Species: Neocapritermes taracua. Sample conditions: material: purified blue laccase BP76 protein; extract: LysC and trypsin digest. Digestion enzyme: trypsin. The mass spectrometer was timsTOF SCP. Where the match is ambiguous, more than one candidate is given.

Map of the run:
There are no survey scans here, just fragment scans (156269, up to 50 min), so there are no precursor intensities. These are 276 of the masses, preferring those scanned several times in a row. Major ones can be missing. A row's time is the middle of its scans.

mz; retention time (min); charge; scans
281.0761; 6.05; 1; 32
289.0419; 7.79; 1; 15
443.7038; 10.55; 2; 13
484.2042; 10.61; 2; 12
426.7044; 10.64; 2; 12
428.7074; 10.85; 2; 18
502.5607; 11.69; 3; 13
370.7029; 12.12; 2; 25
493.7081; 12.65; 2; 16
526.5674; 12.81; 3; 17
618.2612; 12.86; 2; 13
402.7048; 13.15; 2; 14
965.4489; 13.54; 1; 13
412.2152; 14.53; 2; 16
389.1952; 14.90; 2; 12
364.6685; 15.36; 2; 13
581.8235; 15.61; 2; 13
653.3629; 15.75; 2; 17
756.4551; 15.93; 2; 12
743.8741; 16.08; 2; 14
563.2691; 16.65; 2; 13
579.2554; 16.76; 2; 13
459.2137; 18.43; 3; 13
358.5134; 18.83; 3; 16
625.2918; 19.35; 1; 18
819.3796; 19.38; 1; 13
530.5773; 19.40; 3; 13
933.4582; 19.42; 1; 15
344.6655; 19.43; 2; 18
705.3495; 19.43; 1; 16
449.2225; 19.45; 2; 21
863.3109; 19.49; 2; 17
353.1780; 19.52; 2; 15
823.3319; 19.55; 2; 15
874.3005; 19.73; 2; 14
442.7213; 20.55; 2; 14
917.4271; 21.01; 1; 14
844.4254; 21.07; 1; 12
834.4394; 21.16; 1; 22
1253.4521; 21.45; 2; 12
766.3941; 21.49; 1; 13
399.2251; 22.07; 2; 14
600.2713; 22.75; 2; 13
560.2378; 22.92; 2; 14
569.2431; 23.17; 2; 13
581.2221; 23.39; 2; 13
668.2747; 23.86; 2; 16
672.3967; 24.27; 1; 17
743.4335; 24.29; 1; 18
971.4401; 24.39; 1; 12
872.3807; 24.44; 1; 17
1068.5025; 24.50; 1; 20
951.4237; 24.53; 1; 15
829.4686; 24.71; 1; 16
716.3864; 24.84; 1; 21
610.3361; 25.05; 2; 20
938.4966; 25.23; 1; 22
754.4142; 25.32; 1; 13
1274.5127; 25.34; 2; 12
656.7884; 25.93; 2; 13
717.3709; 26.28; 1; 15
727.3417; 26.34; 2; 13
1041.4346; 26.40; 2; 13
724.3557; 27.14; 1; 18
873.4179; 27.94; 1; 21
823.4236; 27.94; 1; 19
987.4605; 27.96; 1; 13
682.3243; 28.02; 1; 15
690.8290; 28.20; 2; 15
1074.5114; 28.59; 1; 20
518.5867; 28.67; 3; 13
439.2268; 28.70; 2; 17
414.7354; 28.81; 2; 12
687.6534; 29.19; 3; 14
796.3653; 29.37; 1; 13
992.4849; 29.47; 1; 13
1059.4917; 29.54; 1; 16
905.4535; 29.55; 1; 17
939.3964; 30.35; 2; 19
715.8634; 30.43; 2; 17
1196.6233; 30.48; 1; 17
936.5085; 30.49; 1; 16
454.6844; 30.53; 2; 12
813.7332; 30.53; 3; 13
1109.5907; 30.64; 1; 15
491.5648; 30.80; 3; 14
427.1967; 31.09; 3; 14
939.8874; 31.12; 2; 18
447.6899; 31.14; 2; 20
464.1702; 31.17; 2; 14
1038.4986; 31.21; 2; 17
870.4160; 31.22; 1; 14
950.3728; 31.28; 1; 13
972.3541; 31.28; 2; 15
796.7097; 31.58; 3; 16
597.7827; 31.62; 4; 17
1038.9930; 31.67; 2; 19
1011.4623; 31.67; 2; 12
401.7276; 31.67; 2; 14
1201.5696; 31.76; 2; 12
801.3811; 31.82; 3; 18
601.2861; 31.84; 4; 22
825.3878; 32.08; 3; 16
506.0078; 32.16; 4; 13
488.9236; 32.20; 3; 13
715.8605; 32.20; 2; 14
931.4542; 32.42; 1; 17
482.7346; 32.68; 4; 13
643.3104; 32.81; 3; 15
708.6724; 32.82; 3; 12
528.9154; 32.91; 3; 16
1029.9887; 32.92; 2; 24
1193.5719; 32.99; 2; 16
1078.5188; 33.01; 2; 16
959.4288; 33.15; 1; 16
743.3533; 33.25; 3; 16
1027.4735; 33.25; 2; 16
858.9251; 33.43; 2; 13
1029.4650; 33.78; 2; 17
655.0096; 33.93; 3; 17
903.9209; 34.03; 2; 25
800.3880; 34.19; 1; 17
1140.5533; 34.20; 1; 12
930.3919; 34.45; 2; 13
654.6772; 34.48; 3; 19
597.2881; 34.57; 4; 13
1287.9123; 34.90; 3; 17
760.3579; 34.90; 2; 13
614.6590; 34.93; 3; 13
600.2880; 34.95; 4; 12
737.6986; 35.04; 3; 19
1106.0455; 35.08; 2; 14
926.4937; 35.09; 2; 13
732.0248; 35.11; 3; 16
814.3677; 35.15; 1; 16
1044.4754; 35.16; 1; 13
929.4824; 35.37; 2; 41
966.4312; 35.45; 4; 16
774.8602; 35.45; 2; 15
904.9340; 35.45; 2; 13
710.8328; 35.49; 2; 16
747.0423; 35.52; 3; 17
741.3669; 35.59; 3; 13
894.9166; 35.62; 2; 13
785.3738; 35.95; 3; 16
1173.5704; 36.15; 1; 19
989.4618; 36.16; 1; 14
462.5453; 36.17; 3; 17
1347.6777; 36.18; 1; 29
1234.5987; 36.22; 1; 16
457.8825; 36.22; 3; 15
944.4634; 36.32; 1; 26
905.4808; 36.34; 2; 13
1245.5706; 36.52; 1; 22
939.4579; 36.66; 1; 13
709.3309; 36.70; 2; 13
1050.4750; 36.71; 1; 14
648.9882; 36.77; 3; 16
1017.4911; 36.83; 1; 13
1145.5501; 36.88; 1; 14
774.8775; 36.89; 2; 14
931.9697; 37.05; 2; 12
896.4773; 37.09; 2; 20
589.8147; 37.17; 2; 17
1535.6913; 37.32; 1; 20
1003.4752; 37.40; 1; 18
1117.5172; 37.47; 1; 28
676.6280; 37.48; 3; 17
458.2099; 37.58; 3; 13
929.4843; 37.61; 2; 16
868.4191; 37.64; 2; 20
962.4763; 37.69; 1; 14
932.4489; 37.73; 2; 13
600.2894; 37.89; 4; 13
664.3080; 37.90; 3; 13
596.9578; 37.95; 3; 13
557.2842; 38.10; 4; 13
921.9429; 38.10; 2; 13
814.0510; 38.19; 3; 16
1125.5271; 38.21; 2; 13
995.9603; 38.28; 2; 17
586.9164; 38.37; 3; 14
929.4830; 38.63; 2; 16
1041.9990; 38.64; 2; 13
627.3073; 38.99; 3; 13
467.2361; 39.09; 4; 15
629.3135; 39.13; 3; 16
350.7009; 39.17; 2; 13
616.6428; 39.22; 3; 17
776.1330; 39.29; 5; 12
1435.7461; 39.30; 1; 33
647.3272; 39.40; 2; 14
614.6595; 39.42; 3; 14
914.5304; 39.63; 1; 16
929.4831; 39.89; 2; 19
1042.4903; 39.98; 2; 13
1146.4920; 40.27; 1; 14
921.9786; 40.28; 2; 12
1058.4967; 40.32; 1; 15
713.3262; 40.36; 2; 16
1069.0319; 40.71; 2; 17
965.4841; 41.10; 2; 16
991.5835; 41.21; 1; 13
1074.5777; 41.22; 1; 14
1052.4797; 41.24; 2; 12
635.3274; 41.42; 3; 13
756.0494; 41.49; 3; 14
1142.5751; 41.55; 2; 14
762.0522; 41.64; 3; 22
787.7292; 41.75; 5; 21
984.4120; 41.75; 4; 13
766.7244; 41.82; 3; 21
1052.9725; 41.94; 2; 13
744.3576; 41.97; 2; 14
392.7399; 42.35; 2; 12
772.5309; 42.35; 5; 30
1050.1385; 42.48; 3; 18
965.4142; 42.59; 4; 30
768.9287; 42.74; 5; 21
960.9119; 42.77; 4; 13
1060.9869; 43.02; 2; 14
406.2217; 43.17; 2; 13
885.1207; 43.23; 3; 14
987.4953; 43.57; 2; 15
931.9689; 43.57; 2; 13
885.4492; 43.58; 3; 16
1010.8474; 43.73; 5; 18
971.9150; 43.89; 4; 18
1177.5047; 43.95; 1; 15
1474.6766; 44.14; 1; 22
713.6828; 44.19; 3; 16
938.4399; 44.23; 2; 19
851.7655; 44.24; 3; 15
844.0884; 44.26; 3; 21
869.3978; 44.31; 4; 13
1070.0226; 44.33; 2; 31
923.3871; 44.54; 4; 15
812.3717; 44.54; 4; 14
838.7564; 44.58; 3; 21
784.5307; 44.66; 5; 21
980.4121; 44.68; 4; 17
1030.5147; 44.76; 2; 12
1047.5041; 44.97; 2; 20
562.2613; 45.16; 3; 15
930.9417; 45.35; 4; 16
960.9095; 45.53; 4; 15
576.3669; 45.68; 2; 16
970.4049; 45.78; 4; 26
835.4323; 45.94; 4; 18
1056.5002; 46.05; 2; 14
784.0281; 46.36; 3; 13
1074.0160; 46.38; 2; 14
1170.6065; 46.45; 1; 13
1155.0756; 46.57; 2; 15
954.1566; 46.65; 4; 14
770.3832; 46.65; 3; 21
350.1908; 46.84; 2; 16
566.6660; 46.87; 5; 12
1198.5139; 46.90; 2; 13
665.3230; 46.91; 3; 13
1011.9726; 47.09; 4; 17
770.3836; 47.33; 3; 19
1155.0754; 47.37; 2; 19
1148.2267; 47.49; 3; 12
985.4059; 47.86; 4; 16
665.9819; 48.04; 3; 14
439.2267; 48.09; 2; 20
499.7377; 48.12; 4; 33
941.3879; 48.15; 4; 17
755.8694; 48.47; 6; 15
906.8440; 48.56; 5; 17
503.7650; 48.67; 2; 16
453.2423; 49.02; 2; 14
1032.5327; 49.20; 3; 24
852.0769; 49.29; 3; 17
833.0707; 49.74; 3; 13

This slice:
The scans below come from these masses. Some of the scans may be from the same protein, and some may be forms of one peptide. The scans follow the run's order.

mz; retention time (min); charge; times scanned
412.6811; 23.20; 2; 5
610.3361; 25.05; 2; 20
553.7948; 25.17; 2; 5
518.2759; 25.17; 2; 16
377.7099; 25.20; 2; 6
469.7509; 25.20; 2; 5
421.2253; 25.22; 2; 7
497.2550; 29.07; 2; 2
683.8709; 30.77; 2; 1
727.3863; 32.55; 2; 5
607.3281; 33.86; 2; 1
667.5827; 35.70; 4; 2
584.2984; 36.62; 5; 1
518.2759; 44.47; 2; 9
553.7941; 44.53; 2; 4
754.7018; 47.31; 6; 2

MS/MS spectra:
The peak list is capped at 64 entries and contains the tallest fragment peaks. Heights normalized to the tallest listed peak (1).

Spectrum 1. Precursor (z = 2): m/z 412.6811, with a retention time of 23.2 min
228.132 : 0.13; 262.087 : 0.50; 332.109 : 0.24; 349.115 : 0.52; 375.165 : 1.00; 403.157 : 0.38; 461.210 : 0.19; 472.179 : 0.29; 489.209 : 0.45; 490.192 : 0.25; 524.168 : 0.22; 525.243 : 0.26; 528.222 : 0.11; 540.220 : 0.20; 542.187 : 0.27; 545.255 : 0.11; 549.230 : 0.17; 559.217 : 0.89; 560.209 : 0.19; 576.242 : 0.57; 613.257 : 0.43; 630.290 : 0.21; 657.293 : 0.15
ID: NLM[+15.9949]NSVM [0.90]
Ions assigned: {"b2": 228.132, "int M[+15.9949]N": 262.087, "int M[+15.9949]NS": 349.115, "b3": 375.165, "b4-NH3": 472.179, "b4": 489.209, "b5-NH3": 559.217, "b5": 576.242, "b6-H2O": 657.293}

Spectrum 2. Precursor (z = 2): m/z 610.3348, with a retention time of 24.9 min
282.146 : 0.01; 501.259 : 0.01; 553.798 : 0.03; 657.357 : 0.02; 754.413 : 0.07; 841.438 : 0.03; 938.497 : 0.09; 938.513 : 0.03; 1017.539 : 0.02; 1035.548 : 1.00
ID: IAPPSPPLSQGR [0.99]
Ions assigned: {"y11^2": 553.798, "y6": 657.357, "y7": 754.413, "y8": 841.438, "y9": 938.513, "y10-H2O": 1017.539, "y10": 1035.548}

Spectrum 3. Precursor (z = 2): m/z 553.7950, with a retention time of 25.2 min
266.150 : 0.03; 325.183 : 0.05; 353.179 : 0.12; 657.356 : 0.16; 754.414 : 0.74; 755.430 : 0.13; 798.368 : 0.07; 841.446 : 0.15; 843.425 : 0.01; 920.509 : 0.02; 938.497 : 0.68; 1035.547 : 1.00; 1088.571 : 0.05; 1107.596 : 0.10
Compared with scan 2, this peptide measures about 113.08 Da lighter. The peaks in common include scan 2's y7, y8, y9 and y10.
ID: APPSPPLSQGR [0.99]
Ions assigned: {"b3": 266.150, "a4": 325.183, "b4": 353.179, "y7": 754.414, "y8": 841.446, "y9": 938.497, "y10": 1035.547}

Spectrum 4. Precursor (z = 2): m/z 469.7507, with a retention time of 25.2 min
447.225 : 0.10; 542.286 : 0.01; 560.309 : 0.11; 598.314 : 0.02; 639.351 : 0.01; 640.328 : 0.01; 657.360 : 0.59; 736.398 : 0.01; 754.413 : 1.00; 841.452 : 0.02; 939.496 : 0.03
ID: PSPPLSQGR [0.99]
Ions assigned: {"y4": 447.225, "y5": 560.309, "y6-H2O": 639.351, "y6-NH3": 640.328, "y6": 657.360, "y7-H2O": 736.398, "y7": 754.413}

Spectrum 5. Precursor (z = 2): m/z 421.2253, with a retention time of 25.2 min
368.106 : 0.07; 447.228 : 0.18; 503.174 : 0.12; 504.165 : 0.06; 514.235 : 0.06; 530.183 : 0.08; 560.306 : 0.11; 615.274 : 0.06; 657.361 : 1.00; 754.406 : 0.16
Compared with scan 4, the neutral mass is about 97.05 Da lighter. Recurring here: scan 4's y4, y5, y6 and y7.
ID: SPPLSQGR [0.99]
Ions assigned: {"y4": 447.228, "y5": 560.306, "y6": 657.361, "y7": 754.406}

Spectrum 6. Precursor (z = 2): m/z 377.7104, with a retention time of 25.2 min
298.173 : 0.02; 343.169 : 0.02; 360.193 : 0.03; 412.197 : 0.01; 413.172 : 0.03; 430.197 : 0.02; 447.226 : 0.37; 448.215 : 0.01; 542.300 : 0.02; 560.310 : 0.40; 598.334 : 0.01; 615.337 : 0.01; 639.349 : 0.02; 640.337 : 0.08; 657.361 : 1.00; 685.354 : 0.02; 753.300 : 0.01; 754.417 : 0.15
Compared with scan 5, the neutral mass is about 87.03 Da lighter. Shared peaks include scan 5's y4, y5 and y6.
ID: PPLSQGR [0.99]
Ions assigned: {"y3-NH3": 343.169, "y3": 360.193, "y4-NH3": 430.197, "y4": 447.226, "y5-H2O": 542.300, "y5": 560.310, "y6-H2O": 639.349, "y6-NH3": 640.337, "y6": 657.361, "precursor": 754.417}

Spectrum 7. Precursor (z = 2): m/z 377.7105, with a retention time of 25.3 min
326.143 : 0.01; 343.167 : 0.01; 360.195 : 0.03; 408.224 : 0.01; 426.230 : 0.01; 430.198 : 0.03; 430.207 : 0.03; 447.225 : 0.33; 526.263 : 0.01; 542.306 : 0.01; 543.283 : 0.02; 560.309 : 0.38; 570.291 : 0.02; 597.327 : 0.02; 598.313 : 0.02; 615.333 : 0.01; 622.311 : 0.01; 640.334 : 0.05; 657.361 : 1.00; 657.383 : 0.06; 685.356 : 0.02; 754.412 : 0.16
The same precursor as scan 6 and at about the same time. Recurring here: scan 6's y3, y4, y5 and y6.
ID: PPLSQGR [0.99]
Ions assigned: {"y3-NH3": 343.167, "y3": 360.195, "y4-NH3": 430.207, "y4": 447.225, "y5-H2O": 542.306, "y5-NH3": 543.283, "y5": 560.309, "y6-NH3": 640.334, "y6": 657.361}

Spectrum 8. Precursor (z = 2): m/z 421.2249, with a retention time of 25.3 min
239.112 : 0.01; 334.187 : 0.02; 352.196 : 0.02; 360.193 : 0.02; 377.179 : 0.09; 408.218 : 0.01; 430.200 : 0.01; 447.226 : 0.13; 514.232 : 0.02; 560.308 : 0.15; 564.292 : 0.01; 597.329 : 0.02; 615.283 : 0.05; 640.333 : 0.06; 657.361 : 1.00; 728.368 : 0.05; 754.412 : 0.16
Same precursor as scan 5 and at about the same time. Recurring here: scan 5's y4, y5, y6 and y7.
ID: SPPLSQGR [0.99]
Ions assigned: {"y3": 360.193, "y4-NH3": 430.200, "y4": 447.226, "y5": 560.308, "y6-NH3": 640.333, "y6": 657.361, "y7": 754.412}

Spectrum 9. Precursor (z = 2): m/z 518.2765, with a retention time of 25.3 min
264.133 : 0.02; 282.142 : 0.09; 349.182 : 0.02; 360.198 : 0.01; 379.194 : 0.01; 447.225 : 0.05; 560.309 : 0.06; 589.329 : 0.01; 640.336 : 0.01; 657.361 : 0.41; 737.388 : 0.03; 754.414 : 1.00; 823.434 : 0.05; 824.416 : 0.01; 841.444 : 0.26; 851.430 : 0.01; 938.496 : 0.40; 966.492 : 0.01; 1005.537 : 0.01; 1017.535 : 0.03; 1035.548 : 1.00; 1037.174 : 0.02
Against scan 3, this peptide measures about 71.04 Da lighter. Shared peaks include scan 3's y7, y8 and y9. Shifted by that mass: that scan's b4 to 282.142 (b3 here).
ID: PPSPPLSQGR [0.99]
Ions assigned: {"b3-H2O": 264.133, "b3": 282.142, "y3": 360.198, "b4": 379.194, "y4": 447.225, "y5": 560.309, "b6": 589.329, "y6-NH3": 640.336, "y6": 657.361, "y7-NH3": 737.388, "y7": 754.414, "y8-H2O": 823.434, "y8-NH3": 824.416, "y8": 841.444, "y9": 938.496, "precursor": 1035.548}

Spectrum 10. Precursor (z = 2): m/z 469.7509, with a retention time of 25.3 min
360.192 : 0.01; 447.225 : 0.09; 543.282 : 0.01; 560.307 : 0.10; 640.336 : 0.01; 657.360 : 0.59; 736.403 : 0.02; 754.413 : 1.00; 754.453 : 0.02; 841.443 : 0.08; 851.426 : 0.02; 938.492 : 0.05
Same precursor as scan 4 and at about the same time. Recurring here: that scan's y4, y5, y6 and y7.
ID: PSPPLSQGR [0.99]
Ions assigned: {"y3": 360.192, "y4": 447.225, "y5-NH3": 543.282, "y5": 560.307, "y6-NH3": 640.336, "y6": 657.360, "y7-H2O": 736.403, "y7": 754.413, "y8": 841.443, "precursor": 938.492}

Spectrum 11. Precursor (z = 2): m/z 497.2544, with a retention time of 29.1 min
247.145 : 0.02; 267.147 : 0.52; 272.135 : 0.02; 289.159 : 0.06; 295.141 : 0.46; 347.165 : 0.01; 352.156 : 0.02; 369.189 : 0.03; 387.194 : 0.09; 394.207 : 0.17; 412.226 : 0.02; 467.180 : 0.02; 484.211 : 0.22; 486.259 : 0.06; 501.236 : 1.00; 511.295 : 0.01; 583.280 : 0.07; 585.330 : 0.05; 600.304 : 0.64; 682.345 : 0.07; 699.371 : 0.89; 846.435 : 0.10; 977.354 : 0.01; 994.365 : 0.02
ID: FFVVPDRN [0.99]
Ions assigned: {"a2": 267.147, "y2-NH3": 272.135, "y2": 289.159, "b2": 295.141, "b3": 394.207, "y4-NH3": 484.211, "y4": 501.236, "y5-NH3": 583.280, "y5": 600.304, "y6-NH3": 682.345, "y6": 699.371, "y7": 846.435}

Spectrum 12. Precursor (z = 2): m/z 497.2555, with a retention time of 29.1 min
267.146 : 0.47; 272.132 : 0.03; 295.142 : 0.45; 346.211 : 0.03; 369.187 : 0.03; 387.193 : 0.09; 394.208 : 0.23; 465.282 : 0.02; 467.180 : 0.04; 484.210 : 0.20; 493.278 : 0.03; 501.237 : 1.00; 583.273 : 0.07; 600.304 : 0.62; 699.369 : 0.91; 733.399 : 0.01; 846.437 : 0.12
Same precursor as scan 11 and at about the same time. Recurring here: scan 11's b2, b3, y4, y5, y6 and y7.
ID: FFVVPDRN [0.99]
Ions assigned: {"a2": 267.146, "y2-NH3": 272.132, "b2": 295.142, "int FVV": 346.211, "int PDR": 369.187, "b3": 394.208, "a4": 465.282, "y4-NH3": 484.210, "b4": 493.278, "y4": 501.237, "y5-NH3": 583.273, "y5": 600.304, "y6": 699.369, "y7": 846.437}

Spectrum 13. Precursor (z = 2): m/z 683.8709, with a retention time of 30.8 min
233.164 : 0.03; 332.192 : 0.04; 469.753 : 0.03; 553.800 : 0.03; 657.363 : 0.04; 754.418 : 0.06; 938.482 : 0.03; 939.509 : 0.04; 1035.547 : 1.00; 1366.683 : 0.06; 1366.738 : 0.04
Relative to scan 2, the neutral mass is about 147.07 Da heavier. The peaks in common include that scan's y6, y7, y10 and y11^2.
ID: FIAPPSPPLSQGR [0.90]
Ions assigned: {"a2": 233.164, "b3": 332.192, "y9^2": 469.753, "y11^2": 553.800, "y6": 657.363, "y7": 754.418, "y9": 938.482, "y10": 1035.547, "precursor": 1366.738}

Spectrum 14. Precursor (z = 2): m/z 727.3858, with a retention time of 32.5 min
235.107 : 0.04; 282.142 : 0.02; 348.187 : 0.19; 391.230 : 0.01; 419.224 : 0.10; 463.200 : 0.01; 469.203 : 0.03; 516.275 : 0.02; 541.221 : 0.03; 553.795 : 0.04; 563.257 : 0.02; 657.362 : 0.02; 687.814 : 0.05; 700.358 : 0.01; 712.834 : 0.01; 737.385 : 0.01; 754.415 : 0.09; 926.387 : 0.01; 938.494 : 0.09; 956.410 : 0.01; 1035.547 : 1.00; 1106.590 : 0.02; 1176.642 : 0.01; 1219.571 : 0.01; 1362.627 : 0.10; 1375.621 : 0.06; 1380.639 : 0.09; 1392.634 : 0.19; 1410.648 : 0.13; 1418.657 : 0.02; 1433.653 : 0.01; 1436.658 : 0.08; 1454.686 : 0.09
Compared with scan 13, the neutral mass is about 87.03 Da heavier. The peaks in common include scan 13's y6, y7, y9, y10 and y11^2. Moved by the same mass: scan 13's b3 to 419.224 (b4 here).
ID: SFIAPPSPPLSQGR [0.90]
Ions assigned: {"b2": 235.107, "int PPS": 282.142, "b3": 348.187, "a4": 391.230, "b4": 419.224, "b5": 516.275, "y11^2": 553.795, "y6": 657.362, "b7": 700.358, "y7-NH3": 737.385, "y7": 754.415, "y9": 938.494, "y10": 1035.547, "y11": 1106.590}

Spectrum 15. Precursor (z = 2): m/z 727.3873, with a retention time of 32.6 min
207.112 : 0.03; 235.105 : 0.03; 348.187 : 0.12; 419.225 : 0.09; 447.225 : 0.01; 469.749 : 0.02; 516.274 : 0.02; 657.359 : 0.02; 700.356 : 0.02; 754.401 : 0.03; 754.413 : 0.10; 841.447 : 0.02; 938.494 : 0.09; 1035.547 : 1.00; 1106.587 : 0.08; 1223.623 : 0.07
Same precursor as scan 14 and at about the same time. Recurring here: that scan's b4, b5, b7, y6, y7, y9, y10 and y11.
ID: SFIAPPSPPLSQGR [0.99]
Ions assigned: {"a2": 207.112, "b2": 235.105, "b3": 348.187, "b4": 419.225, "y4": 447.225, "y9^2": 469.749, "b5": 516.274, "y6": 657.359, "b7": 700.356, "y7": 754.413, "y8": 841.447, "y9": 938.494, "y10": 1035.547, "y11": 1106.587}

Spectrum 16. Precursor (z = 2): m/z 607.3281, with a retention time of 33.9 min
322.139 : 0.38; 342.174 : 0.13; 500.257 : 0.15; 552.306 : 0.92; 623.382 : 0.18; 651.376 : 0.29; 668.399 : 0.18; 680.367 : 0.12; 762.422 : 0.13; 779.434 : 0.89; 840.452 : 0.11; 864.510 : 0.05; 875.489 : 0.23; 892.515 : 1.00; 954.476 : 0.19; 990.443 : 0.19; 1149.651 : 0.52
ID: VPLGANVQIVM[+15.9949]G [0.80]; alternatively another sequence or form [0.20]
Ions assigned: {"y3": 322.139, "int NVQ": 342.174, "b6": 552.306, "a7": 623.382, "b7": 651.376, "b8": 779.434, "y9-CH4SO": 840.452, "b9-NH3": 875.489, "b9": 892.515}

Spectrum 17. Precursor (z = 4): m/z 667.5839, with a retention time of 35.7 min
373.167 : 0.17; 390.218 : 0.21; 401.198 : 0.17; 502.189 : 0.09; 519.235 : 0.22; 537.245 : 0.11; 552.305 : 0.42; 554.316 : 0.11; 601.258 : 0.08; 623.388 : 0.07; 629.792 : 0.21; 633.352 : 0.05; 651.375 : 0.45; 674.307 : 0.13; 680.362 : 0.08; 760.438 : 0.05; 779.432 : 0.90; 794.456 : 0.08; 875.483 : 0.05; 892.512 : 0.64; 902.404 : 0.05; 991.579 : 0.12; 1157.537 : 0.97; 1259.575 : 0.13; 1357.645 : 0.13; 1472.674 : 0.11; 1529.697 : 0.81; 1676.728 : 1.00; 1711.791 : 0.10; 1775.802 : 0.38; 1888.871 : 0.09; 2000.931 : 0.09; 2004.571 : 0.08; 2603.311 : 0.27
ID: VPLGANVQIVM[+15.9949]GDVTPASDLHHPFH [0.90]
Ions assigned: {"int GDVT": 373.167, "y4": 537.245, "b6": 552.305, "y11^2": 629.792, "b7": 651.375, "y5": 674.307, "b8": 779.432, "b9-NH3": 875.483, "b9": 892.512, "y7": 902.404, "b10": 991.579, "y10": 1157.537, "y12": 1357.645, "y13": 1472.674, "y14": 1529.697, "y15": 1676.728, "y16-CH4SO": 1711.791, "y16": 1775.802, "y17": 1888.871}

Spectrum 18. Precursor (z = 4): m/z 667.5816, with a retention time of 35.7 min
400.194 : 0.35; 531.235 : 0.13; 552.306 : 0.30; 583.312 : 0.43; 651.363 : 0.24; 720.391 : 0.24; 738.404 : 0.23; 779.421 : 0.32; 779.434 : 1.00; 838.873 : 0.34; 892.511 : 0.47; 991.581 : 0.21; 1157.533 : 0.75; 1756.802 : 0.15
Same precursor as scan 17 and at about the same time. Recurring here: scan 17's b6, b7, b8, b9, b10 and y10.
ID: VPLGANVQIVM[+15.9949]GDVTPASDLHHPFH [0.90]
Ions assigned: {"y3": 400.194, "b6": 552.306, "b7": 651.363, "b8": 779.434, "y15^2": 838.873, "b9": 892.511, "b10": 991.581, "y10": 1157.533}

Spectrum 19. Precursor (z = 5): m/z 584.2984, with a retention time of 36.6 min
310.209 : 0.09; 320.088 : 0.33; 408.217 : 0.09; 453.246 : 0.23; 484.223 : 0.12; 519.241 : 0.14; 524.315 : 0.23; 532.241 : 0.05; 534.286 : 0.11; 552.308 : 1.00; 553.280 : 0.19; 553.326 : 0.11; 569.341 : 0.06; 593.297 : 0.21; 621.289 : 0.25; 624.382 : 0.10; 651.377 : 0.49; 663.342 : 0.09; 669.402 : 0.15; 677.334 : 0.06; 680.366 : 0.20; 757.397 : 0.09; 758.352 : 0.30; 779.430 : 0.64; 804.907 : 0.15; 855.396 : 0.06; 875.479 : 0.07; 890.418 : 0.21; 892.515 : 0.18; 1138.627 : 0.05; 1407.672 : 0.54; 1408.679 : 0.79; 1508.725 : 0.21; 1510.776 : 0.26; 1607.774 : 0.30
Against scan 17, the neutral mass is about 250.15 Da heavier. Recurring here: scan 17's b6, b7, b8 and b9. Shifted by that mass: that scan's y10 to 1407.672 (y12 here), y12 to 1607.774 (y14 here).
ID: VPLGANVQIVM[+15.9949]GDVTPASDLHHPFHLH [0.90]
Ions assigned: {"b3": 310.209, "int M[+15.9949]GD": 320.088, "int HHPF": 519.241, "a6": 524.315, "b6": 552.308, "y4": 553.280, "int PASDLH": 621.289, "b7": 651.377, "b8": 779.430, "b9-NH3": 875.479, "y16^2": 890.418, "b9": 892.515, "b11": 1138.627, "y12": 1407.672, "y12 isotope": 1408.679, "y13": 1508.725, "b15": 1510.776, "y14": 1607.774}

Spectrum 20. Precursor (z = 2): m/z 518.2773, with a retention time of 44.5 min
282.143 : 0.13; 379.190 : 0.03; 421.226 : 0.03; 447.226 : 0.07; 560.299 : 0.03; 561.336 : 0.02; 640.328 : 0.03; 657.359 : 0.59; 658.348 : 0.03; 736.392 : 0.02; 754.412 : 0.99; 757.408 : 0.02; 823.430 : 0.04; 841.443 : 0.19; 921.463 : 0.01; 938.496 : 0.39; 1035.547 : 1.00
Same precursor as scan 9, but 19 min later. Shared peaks include scan 9's b3, b4, y4, y6, y7, y8 and y9.
ID: PPSPPLSQGR [0.99]
Ions assigned: {"b3": 282.143, "b4": 379.190, "y8^2": 421.226, "y4": 447.226, "y6-NH3": 640.328, "y6": 657.359, "b7-H2O": 658.348, "y7": 754.412, "y8-H2O": 823.430, "y8": 841.443, "y9-NH3": 921.463, "y9": 938.496, "precursor": 1035.547}

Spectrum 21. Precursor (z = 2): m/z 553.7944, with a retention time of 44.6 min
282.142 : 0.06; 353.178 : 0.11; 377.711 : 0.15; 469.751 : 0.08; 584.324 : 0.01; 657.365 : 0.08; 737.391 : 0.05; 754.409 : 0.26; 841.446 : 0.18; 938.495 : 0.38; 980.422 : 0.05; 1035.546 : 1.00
Same precursor as scan 3, but 19 min later. Shared peaks include scan 3's b4, y7, y8, y9 and y10.
ID: APPSPPLSQGR [0.99]
Ions assigned: {"int PPS": 282.142, "b4": 353.178, "y7^2": 377.711, "y9^2": 469.751, "y6": 657.365, "y7-NH3": 737.391, "y7": 754.409, "y8": 841.446, "y9": 938.495, "y10": 1035.546}

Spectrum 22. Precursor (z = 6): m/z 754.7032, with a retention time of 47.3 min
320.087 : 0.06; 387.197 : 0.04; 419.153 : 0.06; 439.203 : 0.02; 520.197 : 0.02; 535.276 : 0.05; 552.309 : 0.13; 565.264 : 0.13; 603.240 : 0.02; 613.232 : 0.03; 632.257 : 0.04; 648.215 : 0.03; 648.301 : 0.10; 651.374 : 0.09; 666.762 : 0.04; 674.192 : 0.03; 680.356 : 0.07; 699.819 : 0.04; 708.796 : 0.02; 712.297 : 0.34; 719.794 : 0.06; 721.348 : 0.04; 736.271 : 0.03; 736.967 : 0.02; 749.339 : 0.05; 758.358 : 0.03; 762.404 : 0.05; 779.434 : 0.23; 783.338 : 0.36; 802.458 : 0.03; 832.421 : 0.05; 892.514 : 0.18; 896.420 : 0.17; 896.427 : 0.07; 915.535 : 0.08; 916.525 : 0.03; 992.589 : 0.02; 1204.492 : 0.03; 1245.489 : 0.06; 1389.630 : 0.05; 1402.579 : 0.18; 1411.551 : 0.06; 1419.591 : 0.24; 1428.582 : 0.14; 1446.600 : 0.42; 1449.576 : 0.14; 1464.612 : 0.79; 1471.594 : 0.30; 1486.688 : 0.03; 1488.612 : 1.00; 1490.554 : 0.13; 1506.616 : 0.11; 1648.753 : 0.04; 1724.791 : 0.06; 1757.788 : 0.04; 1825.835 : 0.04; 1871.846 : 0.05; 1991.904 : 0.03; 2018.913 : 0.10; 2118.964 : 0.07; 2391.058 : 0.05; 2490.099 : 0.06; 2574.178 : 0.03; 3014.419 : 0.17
Against scan 19, this peptide measures about 1605.72 Da heavier. Recurring here: scan 19's b6, b7, b8 and b9.
ID: VPLGANVQIVM[+15.9949]GDVTPASDLHHPFHLHGYDFFVIAM[+15.9949]DQFR [0.55]; alternatively another sequence or form [0.45]
Ions assigned: {"int M[+15.9949]GD": 320.087, "int VM[+15.9949]GD": 419.153, "b6-NH3": 535.276, "b6": 552.309, "y4": 565.264, "y5-CH4SO": 648.301, "b7": 651.374, "y5": 712.297, "b8-NH3": 762.404, "b8": 779.434, "y6": 783.338, "y7-CH4SO": 832.421, "b9": 892.514, "y7": 896.427, "y30-H2O^2": 1757.788}

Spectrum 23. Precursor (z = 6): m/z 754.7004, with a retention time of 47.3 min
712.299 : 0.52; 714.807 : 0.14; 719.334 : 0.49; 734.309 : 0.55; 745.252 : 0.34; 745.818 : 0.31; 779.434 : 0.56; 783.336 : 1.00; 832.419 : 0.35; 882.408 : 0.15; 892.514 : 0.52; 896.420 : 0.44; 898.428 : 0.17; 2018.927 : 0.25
ID: VPLGANVQIVM[+15.9949]GDVTPASDLHHPFHLHGYDFFVIAM[+15.9949]DQFR [0.50]; alternatively another sequence or form [0.50]
Ions assigned: {"y5": 712.299, "y6-CH4SO": 719.334, "b8": 779.434, "y6": 783.336, "y7-CH4SO": 832.419, "b9": 892.514, "y7": 896.420}

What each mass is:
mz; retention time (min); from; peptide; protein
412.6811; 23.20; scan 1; NLM[+15.9949]NSVM; Laccase BP76 (A0A0S3AND7)
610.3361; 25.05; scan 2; IAPPSPPLSQGR; Laccase BP76 (A0A0S3AND7)
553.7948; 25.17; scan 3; APPSPPLSQGR; Laccase BP76 (A0A0S3AND7)
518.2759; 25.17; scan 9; PPSPPLSQGR; Laccase BP76 (A0A0S3AND7)
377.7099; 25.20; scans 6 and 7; PPLSQGR; Laccase BP76 (A0A0S3AND7)
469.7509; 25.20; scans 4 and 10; PSPPLSQGR; Laccase BP76 (A0A0S3AND7)
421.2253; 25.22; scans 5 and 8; SPPLSQGR; Laccase BP76 (A0A0S3AND7)
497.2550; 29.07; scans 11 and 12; FFVVPDRN; Laccase BP76 (A0A0S3AND7)
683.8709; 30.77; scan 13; FIAPPSPPLSQGR; Laccase BP76 (A0A0S3AND7)
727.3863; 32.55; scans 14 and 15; SFIAPPSPPLSQGR; Laccase BP76 (A0A0S3AND7)
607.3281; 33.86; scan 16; VPLGANVQIVM[+15.9949]G (uncertain); Laccase BP76 (A0A0S3AND7), if the peptide is right
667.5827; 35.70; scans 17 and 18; VPLGANVQIVM[+15.9949]GDVTPASDLHHPFH; Laccase BP76 (A0A0S3AND7)
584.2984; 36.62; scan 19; VPLGANVQIVM[+15.9949]GDVTPASDLHHPFHLH; Laccase BP76 (A0A0S3AND7)
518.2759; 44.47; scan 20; PPSPPLSQGR; Laccase BP76 (A0A0S3AND7)
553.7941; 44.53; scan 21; APPSPPLSQGR; Laccase BP76 (A0A0S3AND7)
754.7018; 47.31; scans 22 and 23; VPLGANVQIVM[+15.9949]GDVTPASDLHHPFHLHGYDFFVIAM[+15.9949]DQFR (uncertain); Laccase BP76 (A0A0S3AND7), if the peptide is right

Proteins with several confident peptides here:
- Scans 1, 2, 3, 4, 5, 6, 7, 8, 9, 10, 11, 12, 13, 14, 15, 17, 18, 19, 20 and 21: 12 peptides of Laccase BP76 (A0A0S3AND7, Neocapritermes taracua). These scans cover residues 456-469, 473-486 and 522-548 of its 657 residues. Scans 16, 22 and 23 may belong here too.